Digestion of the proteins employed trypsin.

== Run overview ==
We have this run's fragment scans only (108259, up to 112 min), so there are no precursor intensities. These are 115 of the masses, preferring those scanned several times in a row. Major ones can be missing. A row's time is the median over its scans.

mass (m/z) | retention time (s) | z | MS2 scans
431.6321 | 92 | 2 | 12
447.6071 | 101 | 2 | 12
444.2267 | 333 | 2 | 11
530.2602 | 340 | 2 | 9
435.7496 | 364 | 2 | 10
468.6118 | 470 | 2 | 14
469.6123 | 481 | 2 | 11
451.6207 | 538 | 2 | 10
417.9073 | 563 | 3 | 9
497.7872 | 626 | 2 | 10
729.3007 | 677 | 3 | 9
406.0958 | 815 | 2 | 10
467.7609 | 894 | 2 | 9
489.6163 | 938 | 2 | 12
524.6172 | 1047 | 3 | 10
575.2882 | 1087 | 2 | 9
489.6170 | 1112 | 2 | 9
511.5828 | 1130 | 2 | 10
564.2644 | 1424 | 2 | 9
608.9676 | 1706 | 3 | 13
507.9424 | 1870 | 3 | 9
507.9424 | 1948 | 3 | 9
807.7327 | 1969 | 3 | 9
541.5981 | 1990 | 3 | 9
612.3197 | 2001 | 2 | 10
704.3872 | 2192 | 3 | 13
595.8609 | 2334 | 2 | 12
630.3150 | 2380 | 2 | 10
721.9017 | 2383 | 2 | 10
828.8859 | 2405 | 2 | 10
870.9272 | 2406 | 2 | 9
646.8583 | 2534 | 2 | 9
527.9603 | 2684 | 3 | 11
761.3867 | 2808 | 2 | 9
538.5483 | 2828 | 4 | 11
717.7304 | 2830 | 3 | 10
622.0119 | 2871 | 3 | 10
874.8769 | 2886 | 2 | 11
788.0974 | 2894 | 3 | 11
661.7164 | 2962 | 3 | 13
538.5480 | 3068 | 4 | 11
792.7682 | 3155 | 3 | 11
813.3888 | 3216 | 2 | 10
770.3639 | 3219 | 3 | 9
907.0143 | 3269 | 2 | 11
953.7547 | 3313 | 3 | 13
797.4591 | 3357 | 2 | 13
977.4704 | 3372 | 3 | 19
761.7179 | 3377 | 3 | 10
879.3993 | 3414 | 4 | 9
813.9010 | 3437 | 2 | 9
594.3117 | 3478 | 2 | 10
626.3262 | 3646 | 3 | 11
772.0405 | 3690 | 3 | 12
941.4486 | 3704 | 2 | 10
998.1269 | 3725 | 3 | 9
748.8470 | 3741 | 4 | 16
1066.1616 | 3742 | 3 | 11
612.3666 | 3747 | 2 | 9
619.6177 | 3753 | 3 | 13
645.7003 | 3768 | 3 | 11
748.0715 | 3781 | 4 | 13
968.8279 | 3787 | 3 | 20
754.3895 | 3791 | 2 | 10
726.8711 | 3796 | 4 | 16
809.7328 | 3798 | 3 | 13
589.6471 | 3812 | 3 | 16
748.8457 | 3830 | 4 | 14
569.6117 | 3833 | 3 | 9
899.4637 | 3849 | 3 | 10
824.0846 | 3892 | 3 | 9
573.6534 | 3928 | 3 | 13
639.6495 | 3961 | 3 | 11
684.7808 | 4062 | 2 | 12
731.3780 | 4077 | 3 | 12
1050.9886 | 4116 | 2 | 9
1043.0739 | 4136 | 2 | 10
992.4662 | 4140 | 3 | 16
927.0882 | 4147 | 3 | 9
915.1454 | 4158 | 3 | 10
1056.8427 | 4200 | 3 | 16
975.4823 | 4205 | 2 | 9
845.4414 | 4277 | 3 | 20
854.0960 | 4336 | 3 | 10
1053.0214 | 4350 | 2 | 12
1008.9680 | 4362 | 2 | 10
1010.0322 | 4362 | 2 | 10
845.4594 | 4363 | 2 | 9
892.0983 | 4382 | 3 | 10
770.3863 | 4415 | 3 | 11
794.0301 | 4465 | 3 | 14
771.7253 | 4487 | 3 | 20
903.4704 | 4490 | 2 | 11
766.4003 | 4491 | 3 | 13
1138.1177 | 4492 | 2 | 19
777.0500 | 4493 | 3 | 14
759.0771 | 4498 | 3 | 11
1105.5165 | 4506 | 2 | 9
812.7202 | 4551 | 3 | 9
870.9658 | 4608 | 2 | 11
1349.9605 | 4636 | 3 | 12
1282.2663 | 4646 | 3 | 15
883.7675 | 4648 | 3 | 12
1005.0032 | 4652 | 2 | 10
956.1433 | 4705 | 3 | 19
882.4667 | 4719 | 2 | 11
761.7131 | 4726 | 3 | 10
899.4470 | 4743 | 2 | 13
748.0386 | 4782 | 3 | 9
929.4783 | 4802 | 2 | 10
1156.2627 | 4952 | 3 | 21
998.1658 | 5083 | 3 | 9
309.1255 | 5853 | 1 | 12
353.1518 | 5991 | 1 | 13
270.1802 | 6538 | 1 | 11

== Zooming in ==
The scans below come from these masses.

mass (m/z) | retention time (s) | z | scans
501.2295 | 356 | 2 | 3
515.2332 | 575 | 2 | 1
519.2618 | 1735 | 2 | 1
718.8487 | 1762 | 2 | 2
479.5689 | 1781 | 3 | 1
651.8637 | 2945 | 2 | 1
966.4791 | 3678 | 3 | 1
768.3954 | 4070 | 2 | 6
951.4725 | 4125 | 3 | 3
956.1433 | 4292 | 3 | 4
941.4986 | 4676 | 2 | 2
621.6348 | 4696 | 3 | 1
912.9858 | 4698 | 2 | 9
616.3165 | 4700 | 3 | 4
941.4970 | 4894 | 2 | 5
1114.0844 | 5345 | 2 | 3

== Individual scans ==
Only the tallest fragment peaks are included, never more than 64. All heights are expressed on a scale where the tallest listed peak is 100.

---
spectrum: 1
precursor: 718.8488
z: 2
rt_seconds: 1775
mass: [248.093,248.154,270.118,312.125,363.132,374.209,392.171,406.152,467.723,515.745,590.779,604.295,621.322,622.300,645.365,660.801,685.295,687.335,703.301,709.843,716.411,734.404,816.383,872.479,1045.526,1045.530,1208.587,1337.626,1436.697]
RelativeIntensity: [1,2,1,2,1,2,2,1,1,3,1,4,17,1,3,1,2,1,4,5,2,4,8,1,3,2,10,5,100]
Marked peaks: 604.295 (y5-NH3), 621.322 (y5), 660.801 (y11-NH3++), 685.295 (b6-H2O), 703.301 (b6), 709.843 (p-H2O++), 734.404 (y6), 816.383 (b7), 1045.530 (y9), 1208.587 (y10), 1337.626 (y11), 1436.697 (p)
ID: VEYSSHIPEFTK
Confidence: fairly confident, 90%
Close rivals: nothing close

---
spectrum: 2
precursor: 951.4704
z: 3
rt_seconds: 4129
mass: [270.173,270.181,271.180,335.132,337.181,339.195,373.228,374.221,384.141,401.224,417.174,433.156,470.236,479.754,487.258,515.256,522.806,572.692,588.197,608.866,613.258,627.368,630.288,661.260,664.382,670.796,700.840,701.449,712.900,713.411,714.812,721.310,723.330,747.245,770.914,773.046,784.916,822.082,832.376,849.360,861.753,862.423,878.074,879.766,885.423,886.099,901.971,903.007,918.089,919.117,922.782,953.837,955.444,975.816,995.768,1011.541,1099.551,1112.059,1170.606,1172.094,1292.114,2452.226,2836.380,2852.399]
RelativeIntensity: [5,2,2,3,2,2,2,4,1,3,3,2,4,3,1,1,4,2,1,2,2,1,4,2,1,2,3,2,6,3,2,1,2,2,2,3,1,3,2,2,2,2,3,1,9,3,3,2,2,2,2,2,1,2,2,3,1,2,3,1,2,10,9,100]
Marked peaks: 270.181 (b3), 401.224 (b4), 515.256 (b5), 613.258 (b6-NH3), 630.288 (b6), 664.382 (y12++), 701.449 (y6), 712.900 (y13++), 885.423 (y24+++), 1011.541 (y18++), 1112.059 (y20++), 1292.114 (y23++), 2452.226 (y22), 2852.399 (p)
ID: VVAMNDSNGYVYDPNGINLDVVKDIK
Confidence: fairly confident, 90%
Close rivals: nothing close

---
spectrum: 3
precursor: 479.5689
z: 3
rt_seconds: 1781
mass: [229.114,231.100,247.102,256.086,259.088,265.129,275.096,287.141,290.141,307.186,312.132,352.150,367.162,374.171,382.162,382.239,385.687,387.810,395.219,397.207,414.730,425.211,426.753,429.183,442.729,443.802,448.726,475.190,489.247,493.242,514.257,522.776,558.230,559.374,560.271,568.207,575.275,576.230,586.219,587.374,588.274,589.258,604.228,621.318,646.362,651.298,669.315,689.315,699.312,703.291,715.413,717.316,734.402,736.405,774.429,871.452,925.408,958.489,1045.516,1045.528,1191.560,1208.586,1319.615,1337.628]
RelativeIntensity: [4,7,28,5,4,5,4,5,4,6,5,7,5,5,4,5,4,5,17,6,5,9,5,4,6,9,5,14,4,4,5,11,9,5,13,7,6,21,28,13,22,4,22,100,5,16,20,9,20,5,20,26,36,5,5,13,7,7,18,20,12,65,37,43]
The same neutral mass as scan 1, at another charge and at about the same time. Shared peaks include that scan's b6, y5, y6, y9, y10 and y11.
Marked peaks: 229.114 (b2), 352.150 (b6++), 374.171 (b3-H2O), 395.219 (y3), 425.211 (int. SSHI), 475.190 (int. YSSH), 514.257 (y9-H2O++), 621.318 (y5), 669.315 (y11++), 703.291 (b6), 734.402 (y6), 871.452 (y7), 958.489 (y8), 1045.528 (y9), 1191.560 (y10-NH3), 1208.586 (y10), 1319.615 (y11-H2O), 1337.628 (y11)
ID: VEYSSHIPEFTK
Confidence: confident, 99%
Close rivals: nothing close

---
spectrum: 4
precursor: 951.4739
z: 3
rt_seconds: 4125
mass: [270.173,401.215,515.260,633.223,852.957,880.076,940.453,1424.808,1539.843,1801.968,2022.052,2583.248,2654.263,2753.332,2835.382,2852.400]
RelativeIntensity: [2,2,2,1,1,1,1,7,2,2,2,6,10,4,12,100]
Marked peaks: 401.215 (b4), 515.260 (b5), 1424.808 (y13), 1539.843 (y14), 1801.968 (y16), 2022.052 (y18), 2583.248 (y23), 2654.263 (y24), 2753.332 (y25), 2852.400 (p)
ID: VVAMNDSNGYVYDPNGINLDVVKDIK
Confidence: fairly confident, 90%
Close rivals: nothing close

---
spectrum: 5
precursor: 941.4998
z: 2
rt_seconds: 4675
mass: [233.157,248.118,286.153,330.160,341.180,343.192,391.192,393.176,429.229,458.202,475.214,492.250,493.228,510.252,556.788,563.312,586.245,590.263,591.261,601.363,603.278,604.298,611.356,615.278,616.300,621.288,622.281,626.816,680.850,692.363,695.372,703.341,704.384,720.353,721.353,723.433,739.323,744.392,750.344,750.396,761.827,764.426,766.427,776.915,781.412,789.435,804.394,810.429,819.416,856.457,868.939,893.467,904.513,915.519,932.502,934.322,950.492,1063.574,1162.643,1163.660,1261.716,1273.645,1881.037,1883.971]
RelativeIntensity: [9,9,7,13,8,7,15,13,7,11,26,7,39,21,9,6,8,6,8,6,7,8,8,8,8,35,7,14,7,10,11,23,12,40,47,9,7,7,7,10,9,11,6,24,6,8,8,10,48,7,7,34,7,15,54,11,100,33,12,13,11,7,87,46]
Marked peaks: no ion series assigned
ID: unidentified

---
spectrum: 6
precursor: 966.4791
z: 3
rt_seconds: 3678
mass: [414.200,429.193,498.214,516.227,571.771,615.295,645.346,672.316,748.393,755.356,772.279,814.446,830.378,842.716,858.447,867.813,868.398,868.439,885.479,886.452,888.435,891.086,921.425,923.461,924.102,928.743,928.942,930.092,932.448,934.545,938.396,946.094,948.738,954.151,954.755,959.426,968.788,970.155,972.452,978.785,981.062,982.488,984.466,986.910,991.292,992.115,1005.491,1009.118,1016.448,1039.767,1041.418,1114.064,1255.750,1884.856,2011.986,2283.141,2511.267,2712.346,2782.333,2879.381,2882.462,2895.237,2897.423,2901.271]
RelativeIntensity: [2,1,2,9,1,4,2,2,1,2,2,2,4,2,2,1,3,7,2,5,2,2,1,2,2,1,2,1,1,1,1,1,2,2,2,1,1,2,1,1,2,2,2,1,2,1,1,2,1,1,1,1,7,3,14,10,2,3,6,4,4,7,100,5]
Marked peaks: 498.214 (b5-H2O), 516.227 (b5), 615.295 (b6), 672.316 (b7), 755.356 (b8-H2O), 868.439 (b9-H2O), 886.452 (b9), 982.488 (b11-H2O), 2011.986 (y20), 2283.141 (y23), 2511.267 (y25), 2897.423 (p)
ID: SVEAEVGTIGGEEDGIVGRGELAPIEDAK
Confidence: tentative, 60%
Close rivals: nothing close

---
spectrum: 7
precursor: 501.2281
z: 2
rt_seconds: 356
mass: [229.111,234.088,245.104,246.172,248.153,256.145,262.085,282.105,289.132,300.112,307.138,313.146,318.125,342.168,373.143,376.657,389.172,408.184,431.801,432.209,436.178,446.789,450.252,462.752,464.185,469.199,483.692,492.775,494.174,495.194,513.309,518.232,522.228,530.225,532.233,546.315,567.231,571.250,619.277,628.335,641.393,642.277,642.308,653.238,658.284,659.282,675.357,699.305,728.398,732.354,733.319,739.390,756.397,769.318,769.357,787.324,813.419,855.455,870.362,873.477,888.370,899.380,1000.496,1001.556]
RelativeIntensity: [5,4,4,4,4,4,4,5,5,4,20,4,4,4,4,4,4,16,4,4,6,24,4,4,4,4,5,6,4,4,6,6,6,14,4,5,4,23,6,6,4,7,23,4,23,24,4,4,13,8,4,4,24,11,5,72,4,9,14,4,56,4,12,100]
Marked peaks: 289.132 (y2-H2O), 307.138 (y2), 318.125 (int. TES), 408.184 (y3), 436.178 (y7-NH3++), 571.250 (y4), 658.284 (y5), 769.318 (y6-H2O), 787.324 (y6), 870.362 (y7-H2O), 888.370 (y7)
ID: LTESYTC[+57.0215]K
Confidence: confident, 99%
Close rivals: nothing close

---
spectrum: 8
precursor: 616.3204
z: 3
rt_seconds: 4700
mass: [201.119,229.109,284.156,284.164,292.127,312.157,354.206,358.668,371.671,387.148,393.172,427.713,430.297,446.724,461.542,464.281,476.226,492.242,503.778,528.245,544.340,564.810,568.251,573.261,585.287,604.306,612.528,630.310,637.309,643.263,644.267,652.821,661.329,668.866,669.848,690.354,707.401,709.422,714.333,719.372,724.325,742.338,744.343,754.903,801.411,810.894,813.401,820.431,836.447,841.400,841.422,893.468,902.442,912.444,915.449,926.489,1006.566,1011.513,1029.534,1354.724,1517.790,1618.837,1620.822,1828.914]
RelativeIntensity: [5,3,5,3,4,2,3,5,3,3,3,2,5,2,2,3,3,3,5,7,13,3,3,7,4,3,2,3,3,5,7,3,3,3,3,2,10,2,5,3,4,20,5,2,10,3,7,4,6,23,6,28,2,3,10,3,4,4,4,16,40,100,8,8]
Marked peaks: no ion series assigned
ID: unassigned

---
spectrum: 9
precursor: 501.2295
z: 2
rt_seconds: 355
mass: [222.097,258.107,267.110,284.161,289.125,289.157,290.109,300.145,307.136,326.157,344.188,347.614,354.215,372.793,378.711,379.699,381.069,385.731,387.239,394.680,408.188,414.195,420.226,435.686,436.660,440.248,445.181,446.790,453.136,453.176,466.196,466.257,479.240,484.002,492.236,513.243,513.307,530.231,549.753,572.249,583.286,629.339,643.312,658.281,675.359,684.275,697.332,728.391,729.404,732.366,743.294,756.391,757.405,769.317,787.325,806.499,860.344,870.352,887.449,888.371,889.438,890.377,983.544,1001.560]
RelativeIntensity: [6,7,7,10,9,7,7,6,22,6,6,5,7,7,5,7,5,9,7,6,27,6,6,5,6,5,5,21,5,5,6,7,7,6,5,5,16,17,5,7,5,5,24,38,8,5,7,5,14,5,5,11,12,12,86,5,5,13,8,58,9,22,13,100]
Same precursor as scan 7 and at about the same time. The peaks in common include scan 7's y2, y3, y5, y6 and y7.
Marked peaks: 307.136 (y2), 408.188 (y3), 435.686 (y7-H2O++), 658.281 (y5), 769.317 (y6-H2O), 787.325 (y6), 870.352 (y7-H2O), 888.371 (y7)
ID: LTESYTC[+57.0215]K
Confidence: confident, 99%
Close rivals: nothing close

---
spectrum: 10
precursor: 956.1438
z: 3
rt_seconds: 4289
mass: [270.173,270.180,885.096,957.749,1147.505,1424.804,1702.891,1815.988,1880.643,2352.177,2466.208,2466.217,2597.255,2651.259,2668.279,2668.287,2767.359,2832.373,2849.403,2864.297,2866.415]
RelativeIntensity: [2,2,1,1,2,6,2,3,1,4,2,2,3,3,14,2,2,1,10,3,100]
Marked peaks: no ion series assigned
ID: no confident match

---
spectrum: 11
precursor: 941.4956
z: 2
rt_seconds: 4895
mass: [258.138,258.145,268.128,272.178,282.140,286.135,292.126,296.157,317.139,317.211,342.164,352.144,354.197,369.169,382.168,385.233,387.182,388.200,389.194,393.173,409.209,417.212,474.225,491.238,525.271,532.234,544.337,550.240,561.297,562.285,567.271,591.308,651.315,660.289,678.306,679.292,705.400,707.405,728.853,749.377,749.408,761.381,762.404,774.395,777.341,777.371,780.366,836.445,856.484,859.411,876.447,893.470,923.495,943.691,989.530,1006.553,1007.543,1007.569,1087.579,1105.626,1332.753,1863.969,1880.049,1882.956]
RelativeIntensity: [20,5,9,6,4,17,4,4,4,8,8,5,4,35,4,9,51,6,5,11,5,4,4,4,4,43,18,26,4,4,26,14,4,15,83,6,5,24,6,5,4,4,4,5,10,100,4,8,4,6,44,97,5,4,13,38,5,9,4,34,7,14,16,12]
Marked peaks: 258.145 (a2), 268.128 (b2-H2O), 286.135 (b2), 292.126 (int. YQ), 387.182 (b3), 393.173 (int. TYQ), 532.234 (b4-H2O), 544.337 (y5), 550.240 (b4), 660.289 (b5-H2O), 678.306 (b5), 707.405 (y6), 749.377 (a6), 777.371 (b6), 836.445 (y7), 859.411 (b7-NH3), 876.447 (b7), 893.470 (y8), 989.530 (b8), 1006.553 (y9), 1105.626 (y10), 1332.753 (y12)
ID: [+57.0215]-DLTYQVVLGEYNLAVK
Confidence: leaning, 75%
Close rivals: nothing close

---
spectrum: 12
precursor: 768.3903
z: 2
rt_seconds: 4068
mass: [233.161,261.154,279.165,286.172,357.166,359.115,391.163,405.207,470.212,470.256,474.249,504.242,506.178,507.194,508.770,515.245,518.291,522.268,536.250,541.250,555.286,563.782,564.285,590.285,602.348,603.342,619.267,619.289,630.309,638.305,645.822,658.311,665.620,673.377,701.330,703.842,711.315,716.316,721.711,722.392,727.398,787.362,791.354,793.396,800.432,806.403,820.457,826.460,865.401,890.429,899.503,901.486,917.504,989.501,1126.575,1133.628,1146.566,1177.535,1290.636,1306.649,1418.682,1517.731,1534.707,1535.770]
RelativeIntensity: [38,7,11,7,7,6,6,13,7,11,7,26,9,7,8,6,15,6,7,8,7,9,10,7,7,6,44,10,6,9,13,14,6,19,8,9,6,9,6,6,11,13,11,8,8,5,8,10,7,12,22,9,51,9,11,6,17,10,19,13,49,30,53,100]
Marked peaks: 233.161 (a2), 261.154 (b2), 359.115 (int. END), 474.249 (y4), 504.242 (b4), 602.348 (y5), 619.267 (b5), 638.305 (y11++), 645.822 (b11++), 673.377 (y6), 701.330 (b12-NH3++), 716.316 (b6), 820.457 (y7), 899.503 (y8-H2O), 917.504 (y8), 1146.566 (y10), 1290.636 (b11), 1418.682 (b12), 1535.770 (p)
ID: IFENDPFAKLDQV
Confidence: confident, 99%
Close rivals: nothing close

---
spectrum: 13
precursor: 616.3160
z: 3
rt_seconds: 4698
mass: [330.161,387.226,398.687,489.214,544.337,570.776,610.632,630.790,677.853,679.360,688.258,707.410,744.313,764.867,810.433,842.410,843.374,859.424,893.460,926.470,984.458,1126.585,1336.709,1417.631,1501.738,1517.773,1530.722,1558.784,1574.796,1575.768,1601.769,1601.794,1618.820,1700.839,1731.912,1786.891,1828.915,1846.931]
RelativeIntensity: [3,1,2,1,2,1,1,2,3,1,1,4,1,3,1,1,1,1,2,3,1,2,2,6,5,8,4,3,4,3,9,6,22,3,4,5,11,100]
Marked peaks: 330.161 (b3), 544.337 (y5), 610.632 (p-NH3+++), 1336.709 (y12-H2O), 1417.631 (b12), 1517.773 (y13), 1530.722 (b13), 1601.769 (b14), 1601.794 (y14-NH3), 1618.820 (y14), 1700.839 (b15), 1731.912 (y15), 1846.931 (p)
ID: DLTYQVVLGEYNLAVK with a sodium ion in place of a proton (+21.982 Da) (unlocalised)
Confidence: fairly confident, 90%
Close rivals: nothing close

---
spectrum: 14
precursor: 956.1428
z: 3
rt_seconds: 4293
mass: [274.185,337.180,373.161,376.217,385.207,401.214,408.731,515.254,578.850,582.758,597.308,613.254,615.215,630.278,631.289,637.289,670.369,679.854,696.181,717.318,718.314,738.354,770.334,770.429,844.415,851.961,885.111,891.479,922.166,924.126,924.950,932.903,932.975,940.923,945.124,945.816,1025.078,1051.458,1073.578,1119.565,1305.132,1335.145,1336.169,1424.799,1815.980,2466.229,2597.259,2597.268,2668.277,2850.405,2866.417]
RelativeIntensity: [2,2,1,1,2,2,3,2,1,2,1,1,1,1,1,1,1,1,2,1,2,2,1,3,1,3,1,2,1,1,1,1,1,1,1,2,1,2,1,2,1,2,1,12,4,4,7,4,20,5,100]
Marked peaks: no ion series assigned
ID: unassigned

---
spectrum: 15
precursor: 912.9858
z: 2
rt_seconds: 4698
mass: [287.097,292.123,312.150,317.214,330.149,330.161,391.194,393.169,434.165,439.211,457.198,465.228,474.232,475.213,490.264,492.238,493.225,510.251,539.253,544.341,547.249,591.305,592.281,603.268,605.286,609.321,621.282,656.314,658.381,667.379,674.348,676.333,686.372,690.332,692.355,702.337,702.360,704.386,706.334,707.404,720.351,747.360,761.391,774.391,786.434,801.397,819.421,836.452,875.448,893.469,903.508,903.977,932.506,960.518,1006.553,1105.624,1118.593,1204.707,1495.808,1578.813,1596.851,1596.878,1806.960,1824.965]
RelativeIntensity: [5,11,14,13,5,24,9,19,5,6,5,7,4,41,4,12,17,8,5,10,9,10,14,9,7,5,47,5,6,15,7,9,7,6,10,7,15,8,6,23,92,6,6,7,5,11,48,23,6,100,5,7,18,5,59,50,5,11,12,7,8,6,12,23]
Compared with scan 13, this peptide measures about 21.97 Da lighter. Shared peaks include scan 13's b3 and y5. Shifted by that mass: scan 13's y13 to 1495.808, y14 to 1596.851.
Marked peaks: 312.150 (b3-H2O), 317.214 (y3), 330.161 (b3), 391.194 (int. YQV), 475.213 (b4-H2O), 490.264 (int. YQVV), 493.225 (b4), 544.341 (y5), 603.268 (b5-H2O), 621.282 (b5), 692.355 (a6), 702.337 (b6-H2O), 707.404 (y6), 720.351 (b6), 801.397 (b7-H2O), 819.421 (b7), 836.452 (y7), 875.448 (y8-H2O), 893.469 (y8), 903.977 (p-H2O++), 932.506 (b8), 1006.553 (y9), 1105.624 (y10), 1204.707 (y11), 1495.808 (y13), 1596.851 (y14), 1824.965 (p)
ID: DLTYQVVLGEYNLAVK
Confidence: confident, 99%
Close rivals: nothing close

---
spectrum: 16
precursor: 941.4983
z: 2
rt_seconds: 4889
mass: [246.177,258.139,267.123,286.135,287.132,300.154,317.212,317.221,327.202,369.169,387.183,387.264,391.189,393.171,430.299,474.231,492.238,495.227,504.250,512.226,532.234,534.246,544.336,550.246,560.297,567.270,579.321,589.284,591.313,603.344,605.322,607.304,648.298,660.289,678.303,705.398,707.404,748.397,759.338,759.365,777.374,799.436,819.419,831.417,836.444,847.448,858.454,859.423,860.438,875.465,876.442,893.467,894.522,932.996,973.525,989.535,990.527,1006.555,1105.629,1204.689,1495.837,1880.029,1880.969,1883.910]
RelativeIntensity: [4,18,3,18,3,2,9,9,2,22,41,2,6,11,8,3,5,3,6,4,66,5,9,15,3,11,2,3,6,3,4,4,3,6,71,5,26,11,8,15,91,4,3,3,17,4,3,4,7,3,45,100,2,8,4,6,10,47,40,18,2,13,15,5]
Compared with scan 15, this peptide measures about 57.02 Da heavier. The peaks in common include that scan's y5, y6, y7, y8, y9, y10, y11 and y13. Moved by the same mass: scan 15's b3 to 387.183, b4 to 550.246, b5 to 678.303, b6 to 777.374, b7 to 876.442.
Marked peaks: 246.177 (y2), 258.139 (a2), 286.135 (b2), 300.154 (int. LGE), 317.221 (y3), 327.202 (int. QVV), 369.169 (b3-H2O), 387.183 (b3), 430.299 (y4), 492.238 (int. TYQV), 532.234 (b4-H2O), 544.336 (y5), 550.246 (b4), 660.289 (b5-H2O), 678.303 (b5), 707.404 (y6), 748.397 (y13++), 759.365 (b6-H2O), 777.374 (b6), 819.419 (y7-NH3), 836.444 (y7), 859.423 (b7-NH3), 875.465 (y8-H2O), 876.442 (b7), 893.467 (y8), 932.996 (p-NH3++), 989.535 (b8), 1006.555 (y9), 1105.629 (y10), 1204.689 (y11), 1495.837 (y13)
ID: [+57.0215]-DLTYQVVLGEYNLAVK
Confidence: leaning, 75%
Close rivals: nothing close

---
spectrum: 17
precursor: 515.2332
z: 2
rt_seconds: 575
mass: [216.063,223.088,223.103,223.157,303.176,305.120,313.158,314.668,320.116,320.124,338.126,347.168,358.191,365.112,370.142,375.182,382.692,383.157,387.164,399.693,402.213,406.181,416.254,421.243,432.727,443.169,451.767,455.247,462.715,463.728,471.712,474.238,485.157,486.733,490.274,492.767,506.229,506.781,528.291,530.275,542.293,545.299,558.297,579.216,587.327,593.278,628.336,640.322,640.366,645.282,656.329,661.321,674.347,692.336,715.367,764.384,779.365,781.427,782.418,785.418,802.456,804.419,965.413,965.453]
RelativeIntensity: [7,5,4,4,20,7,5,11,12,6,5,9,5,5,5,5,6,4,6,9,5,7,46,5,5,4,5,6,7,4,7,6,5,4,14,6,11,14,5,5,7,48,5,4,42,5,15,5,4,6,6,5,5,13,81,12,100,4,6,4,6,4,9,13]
Marked peaks: 223.103 (a2), 303.176 (y3), 320.124 (b3-H2O), 338.126 (b3), 416.254 (y4), 462.715 (y8-H2O++), 471.712 (y8++), 485.157 (b4), 506.229 (p-H2O++), 545.299 (y5), 628.336 (y6-CH4SO), 692.336 (y6), 715.367 (y7-CH4SO), 779.365 (y7)
ID: SYSM[+15.9949]ELAGR
Confidence: confident, 99%
Close rivals: nothing close

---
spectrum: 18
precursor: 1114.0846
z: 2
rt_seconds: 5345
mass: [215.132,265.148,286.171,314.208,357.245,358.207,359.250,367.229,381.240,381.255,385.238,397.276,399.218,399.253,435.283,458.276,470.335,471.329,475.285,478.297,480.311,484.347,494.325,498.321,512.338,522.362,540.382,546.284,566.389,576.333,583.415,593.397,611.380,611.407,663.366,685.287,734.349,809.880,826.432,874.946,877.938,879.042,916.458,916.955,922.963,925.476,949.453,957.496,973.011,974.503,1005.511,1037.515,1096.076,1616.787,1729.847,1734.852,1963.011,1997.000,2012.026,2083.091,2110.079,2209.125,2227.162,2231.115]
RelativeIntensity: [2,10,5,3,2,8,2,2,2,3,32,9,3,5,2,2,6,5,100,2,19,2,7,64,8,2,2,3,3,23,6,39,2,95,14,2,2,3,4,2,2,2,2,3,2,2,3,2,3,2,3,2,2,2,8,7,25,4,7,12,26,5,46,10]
Marked peaks: 314.208 (b3), 367.229 (b4-H2O), 385.238 (b4), 470.335 (a5), 475.285 (y4), 480.311 (b5-H2O), 498.321 (b5), 576.333 (y5), 583.415 (a6), 593.397 (b6-H2O), 611.407 (b6), 663.366 (y6), 826.432 (y7), 916.458 (b17-H2O++), 916.955 (b17-NH3++), 925.476 (b17++), 957.496 (y17++), 973.011 (b18-H2O++), 1616.787 (y14), 1729.847 (y15), 1734.852 (b16-H2O), 1963.011 (b18), 2110.079 (b19), 2227.162 (p)
ID: TIVALLPDSGDRYYSTPLFV
Confidence: confident, 99%
Close rivals: nothing close

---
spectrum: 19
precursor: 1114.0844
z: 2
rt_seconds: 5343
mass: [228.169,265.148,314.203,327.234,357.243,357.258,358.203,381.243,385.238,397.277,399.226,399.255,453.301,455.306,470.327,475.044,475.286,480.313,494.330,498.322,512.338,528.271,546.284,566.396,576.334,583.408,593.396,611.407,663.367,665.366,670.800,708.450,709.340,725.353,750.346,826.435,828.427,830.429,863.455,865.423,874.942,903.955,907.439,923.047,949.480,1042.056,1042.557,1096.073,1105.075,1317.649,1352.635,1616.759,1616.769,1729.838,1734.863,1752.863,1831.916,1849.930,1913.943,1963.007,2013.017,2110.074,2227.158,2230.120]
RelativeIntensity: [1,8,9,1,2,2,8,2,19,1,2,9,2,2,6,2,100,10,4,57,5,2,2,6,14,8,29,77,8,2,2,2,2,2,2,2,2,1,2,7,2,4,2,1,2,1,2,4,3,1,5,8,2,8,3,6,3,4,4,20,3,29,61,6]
The same precursor as scan 18 and at about the same time. The peaks in common include that scan's b18, b19, y4, y5, y6, y7, y14 and y15.
Marked peaks: 265.148 (y2), 314.203 (b3), 385.238 (b4), 397.277 (int. IVAL), 470.327 (a5), 475.286 (y4), 480.313 (b5-H2O), 498.322 (b5), 576.334 (y5), 593.396 (b6-H2O), 611.407 (b6), 663.367 (y6), 708.450 (b7), 826.435 (y7), 865.423 (y15++), 1105.075 (p-H2O++), 1317.649 (y11), 1616.759 (y14), 1729.838 (y15), 1734.863 (b16-H2O), 1752.863 (b16), 1831.916 (b17-H2O), 1849.930 (b17), 1913.943 (y17), 1963.007 (b18), 2013.017 (y18), 2110.074 (b19), 2227.158 (p)
ID: TIVALLPDSGDRYYSTPLFV
Confidence: confident, 99%
Close rivals: nothing close

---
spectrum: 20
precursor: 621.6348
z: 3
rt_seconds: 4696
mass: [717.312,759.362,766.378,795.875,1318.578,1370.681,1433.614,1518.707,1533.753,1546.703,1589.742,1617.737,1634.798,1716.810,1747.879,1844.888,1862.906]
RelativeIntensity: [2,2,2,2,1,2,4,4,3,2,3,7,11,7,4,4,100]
Compared with scan 13, the neutral mass is about 15.96 Da heavier. Shifted by that mass: scan 13's b12 to 1433.614, b13 to 1546.703, b14 to 1617.737, b15 to 1716.810, y13 to 1533.753.
Marked peaks: 1370.681 (y12), 1433.614 (b12), 1518.707 (a13), 1533.753 (y13), 1546.703 (b13), 1589.742 (a14), 1617.737 (b14), 1634.798 (y14), 1716.810 (b15), 1747.879 (y15), 1862.906 (p)
ID: DLTYQVVLGEYNLAVK, carrying a calcium ion in place of two protons (+37.947 Da) at an undetermined site
Confidence: fairly confident, 90%
Close rivals: nothing close

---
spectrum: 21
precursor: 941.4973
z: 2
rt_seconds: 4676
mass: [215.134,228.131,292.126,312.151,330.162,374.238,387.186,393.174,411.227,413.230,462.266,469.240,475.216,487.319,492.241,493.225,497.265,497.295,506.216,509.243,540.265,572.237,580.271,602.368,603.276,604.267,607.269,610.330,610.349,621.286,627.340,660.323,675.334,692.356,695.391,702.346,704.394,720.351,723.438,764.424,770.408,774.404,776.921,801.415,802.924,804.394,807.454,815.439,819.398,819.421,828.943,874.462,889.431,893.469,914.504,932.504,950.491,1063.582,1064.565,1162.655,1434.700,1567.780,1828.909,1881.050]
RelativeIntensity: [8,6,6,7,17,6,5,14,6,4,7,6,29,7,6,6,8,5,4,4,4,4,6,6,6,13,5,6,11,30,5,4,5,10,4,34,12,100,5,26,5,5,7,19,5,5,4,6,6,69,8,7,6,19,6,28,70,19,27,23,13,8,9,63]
Marked peaks: no ion series assigned
ID: no peptide assigned

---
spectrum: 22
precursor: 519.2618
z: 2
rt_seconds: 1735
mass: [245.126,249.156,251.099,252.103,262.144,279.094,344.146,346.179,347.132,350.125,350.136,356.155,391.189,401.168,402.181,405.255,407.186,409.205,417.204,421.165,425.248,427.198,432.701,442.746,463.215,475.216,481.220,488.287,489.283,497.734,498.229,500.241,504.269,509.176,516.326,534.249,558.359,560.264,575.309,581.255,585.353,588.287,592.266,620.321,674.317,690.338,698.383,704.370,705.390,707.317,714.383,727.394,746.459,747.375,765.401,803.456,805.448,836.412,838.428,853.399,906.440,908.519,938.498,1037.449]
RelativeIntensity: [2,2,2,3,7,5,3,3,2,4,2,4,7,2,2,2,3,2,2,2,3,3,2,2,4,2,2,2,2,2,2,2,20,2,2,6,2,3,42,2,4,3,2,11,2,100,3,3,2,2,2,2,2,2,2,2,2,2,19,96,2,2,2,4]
Marked peaks: 262.144 (y2), 350.136 (int. AYD), 391.189 (y3), 427.198 (y7++), 463.215 (b4), 504.269 (y4), 534.249 (b5), 575.309 (y5), 690.338 (y6), 853.399 (y7), 906.440 (y8-H2O)
ID: IAYDAIEDK
Confidence: confident, 99%
Close rivals: nothing close

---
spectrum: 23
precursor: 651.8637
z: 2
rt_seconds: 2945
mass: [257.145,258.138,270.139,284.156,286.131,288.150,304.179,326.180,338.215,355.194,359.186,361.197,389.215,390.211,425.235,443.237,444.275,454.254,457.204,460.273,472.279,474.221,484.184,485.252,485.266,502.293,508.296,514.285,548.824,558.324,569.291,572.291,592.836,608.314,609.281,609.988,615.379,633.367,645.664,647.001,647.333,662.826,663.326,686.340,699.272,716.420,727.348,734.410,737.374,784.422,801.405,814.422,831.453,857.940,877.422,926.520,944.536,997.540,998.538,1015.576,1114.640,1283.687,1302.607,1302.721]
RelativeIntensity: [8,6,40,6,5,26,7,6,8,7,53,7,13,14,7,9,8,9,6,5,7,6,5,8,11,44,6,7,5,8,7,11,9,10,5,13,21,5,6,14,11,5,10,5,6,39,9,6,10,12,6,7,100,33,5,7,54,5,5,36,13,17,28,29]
Marked peaks: 270.139 (b3-H2O), 288.150 (b3), 359.186 (b4), 389.215 (y3), 472.279 (b5), 485.266 (y4-NH3), 502.293 (y4), 508.296 (y9++), 548.824 (y10-H2O++), 569.291 (b6-H2O), 592.836 (y11-NH3++), 615.379 (y5), 716.420 (y6), 814.422 (y7-NH3), 831.453 (y7), 926.520 (y8-H2O), 944.536 (y8), 998.538 (y9-NH3), 1015.576 (y9), 1114.640 (y10), 1302.721 (p)
ID: TSVALDTILNQK
Confidence: confident, 99%
Close rivals: nothing close

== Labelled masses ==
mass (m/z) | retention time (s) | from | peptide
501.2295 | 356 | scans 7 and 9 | LTESYTC[+57.0215]K
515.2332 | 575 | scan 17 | SYSM[+15.9949]ELAGR
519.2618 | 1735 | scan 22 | IAYDAIEDK
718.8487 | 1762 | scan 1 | VEYSSHIPEFTK
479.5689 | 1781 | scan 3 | VEYSSHIPEFTK
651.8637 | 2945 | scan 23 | TSVALDTILNQK
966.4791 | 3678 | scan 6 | SVEAEVGTIGGEEDGIVGRGELAPIEDAK (uncertain)
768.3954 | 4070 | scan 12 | IFENDPFAKLDQV
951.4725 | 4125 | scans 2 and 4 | VVAMNDSNGYVYDPNGINLDVVKDIK
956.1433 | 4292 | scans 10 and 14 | not assigned
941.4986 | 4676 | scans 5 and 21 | not assigned
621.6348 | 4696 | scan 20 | DLTYQVVLGEYNLAVK + a calcium ion in place of two protons (+37.947 Da) (site open)
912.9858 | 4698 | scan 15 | DLTYQVVLGEYNLAVK
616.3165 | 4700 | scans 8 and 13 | DLTYQVVLGEYNLAVK, carrying a sodium ion in place of a proton (+21.982 Da) at an undetermined site
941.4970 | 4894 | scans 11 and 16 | [+57.0215]-DLTYQVVLGEYNLAVK (uncertain)
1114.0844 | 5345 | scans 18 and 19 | TIVALLPDSGDRYYSTPLFV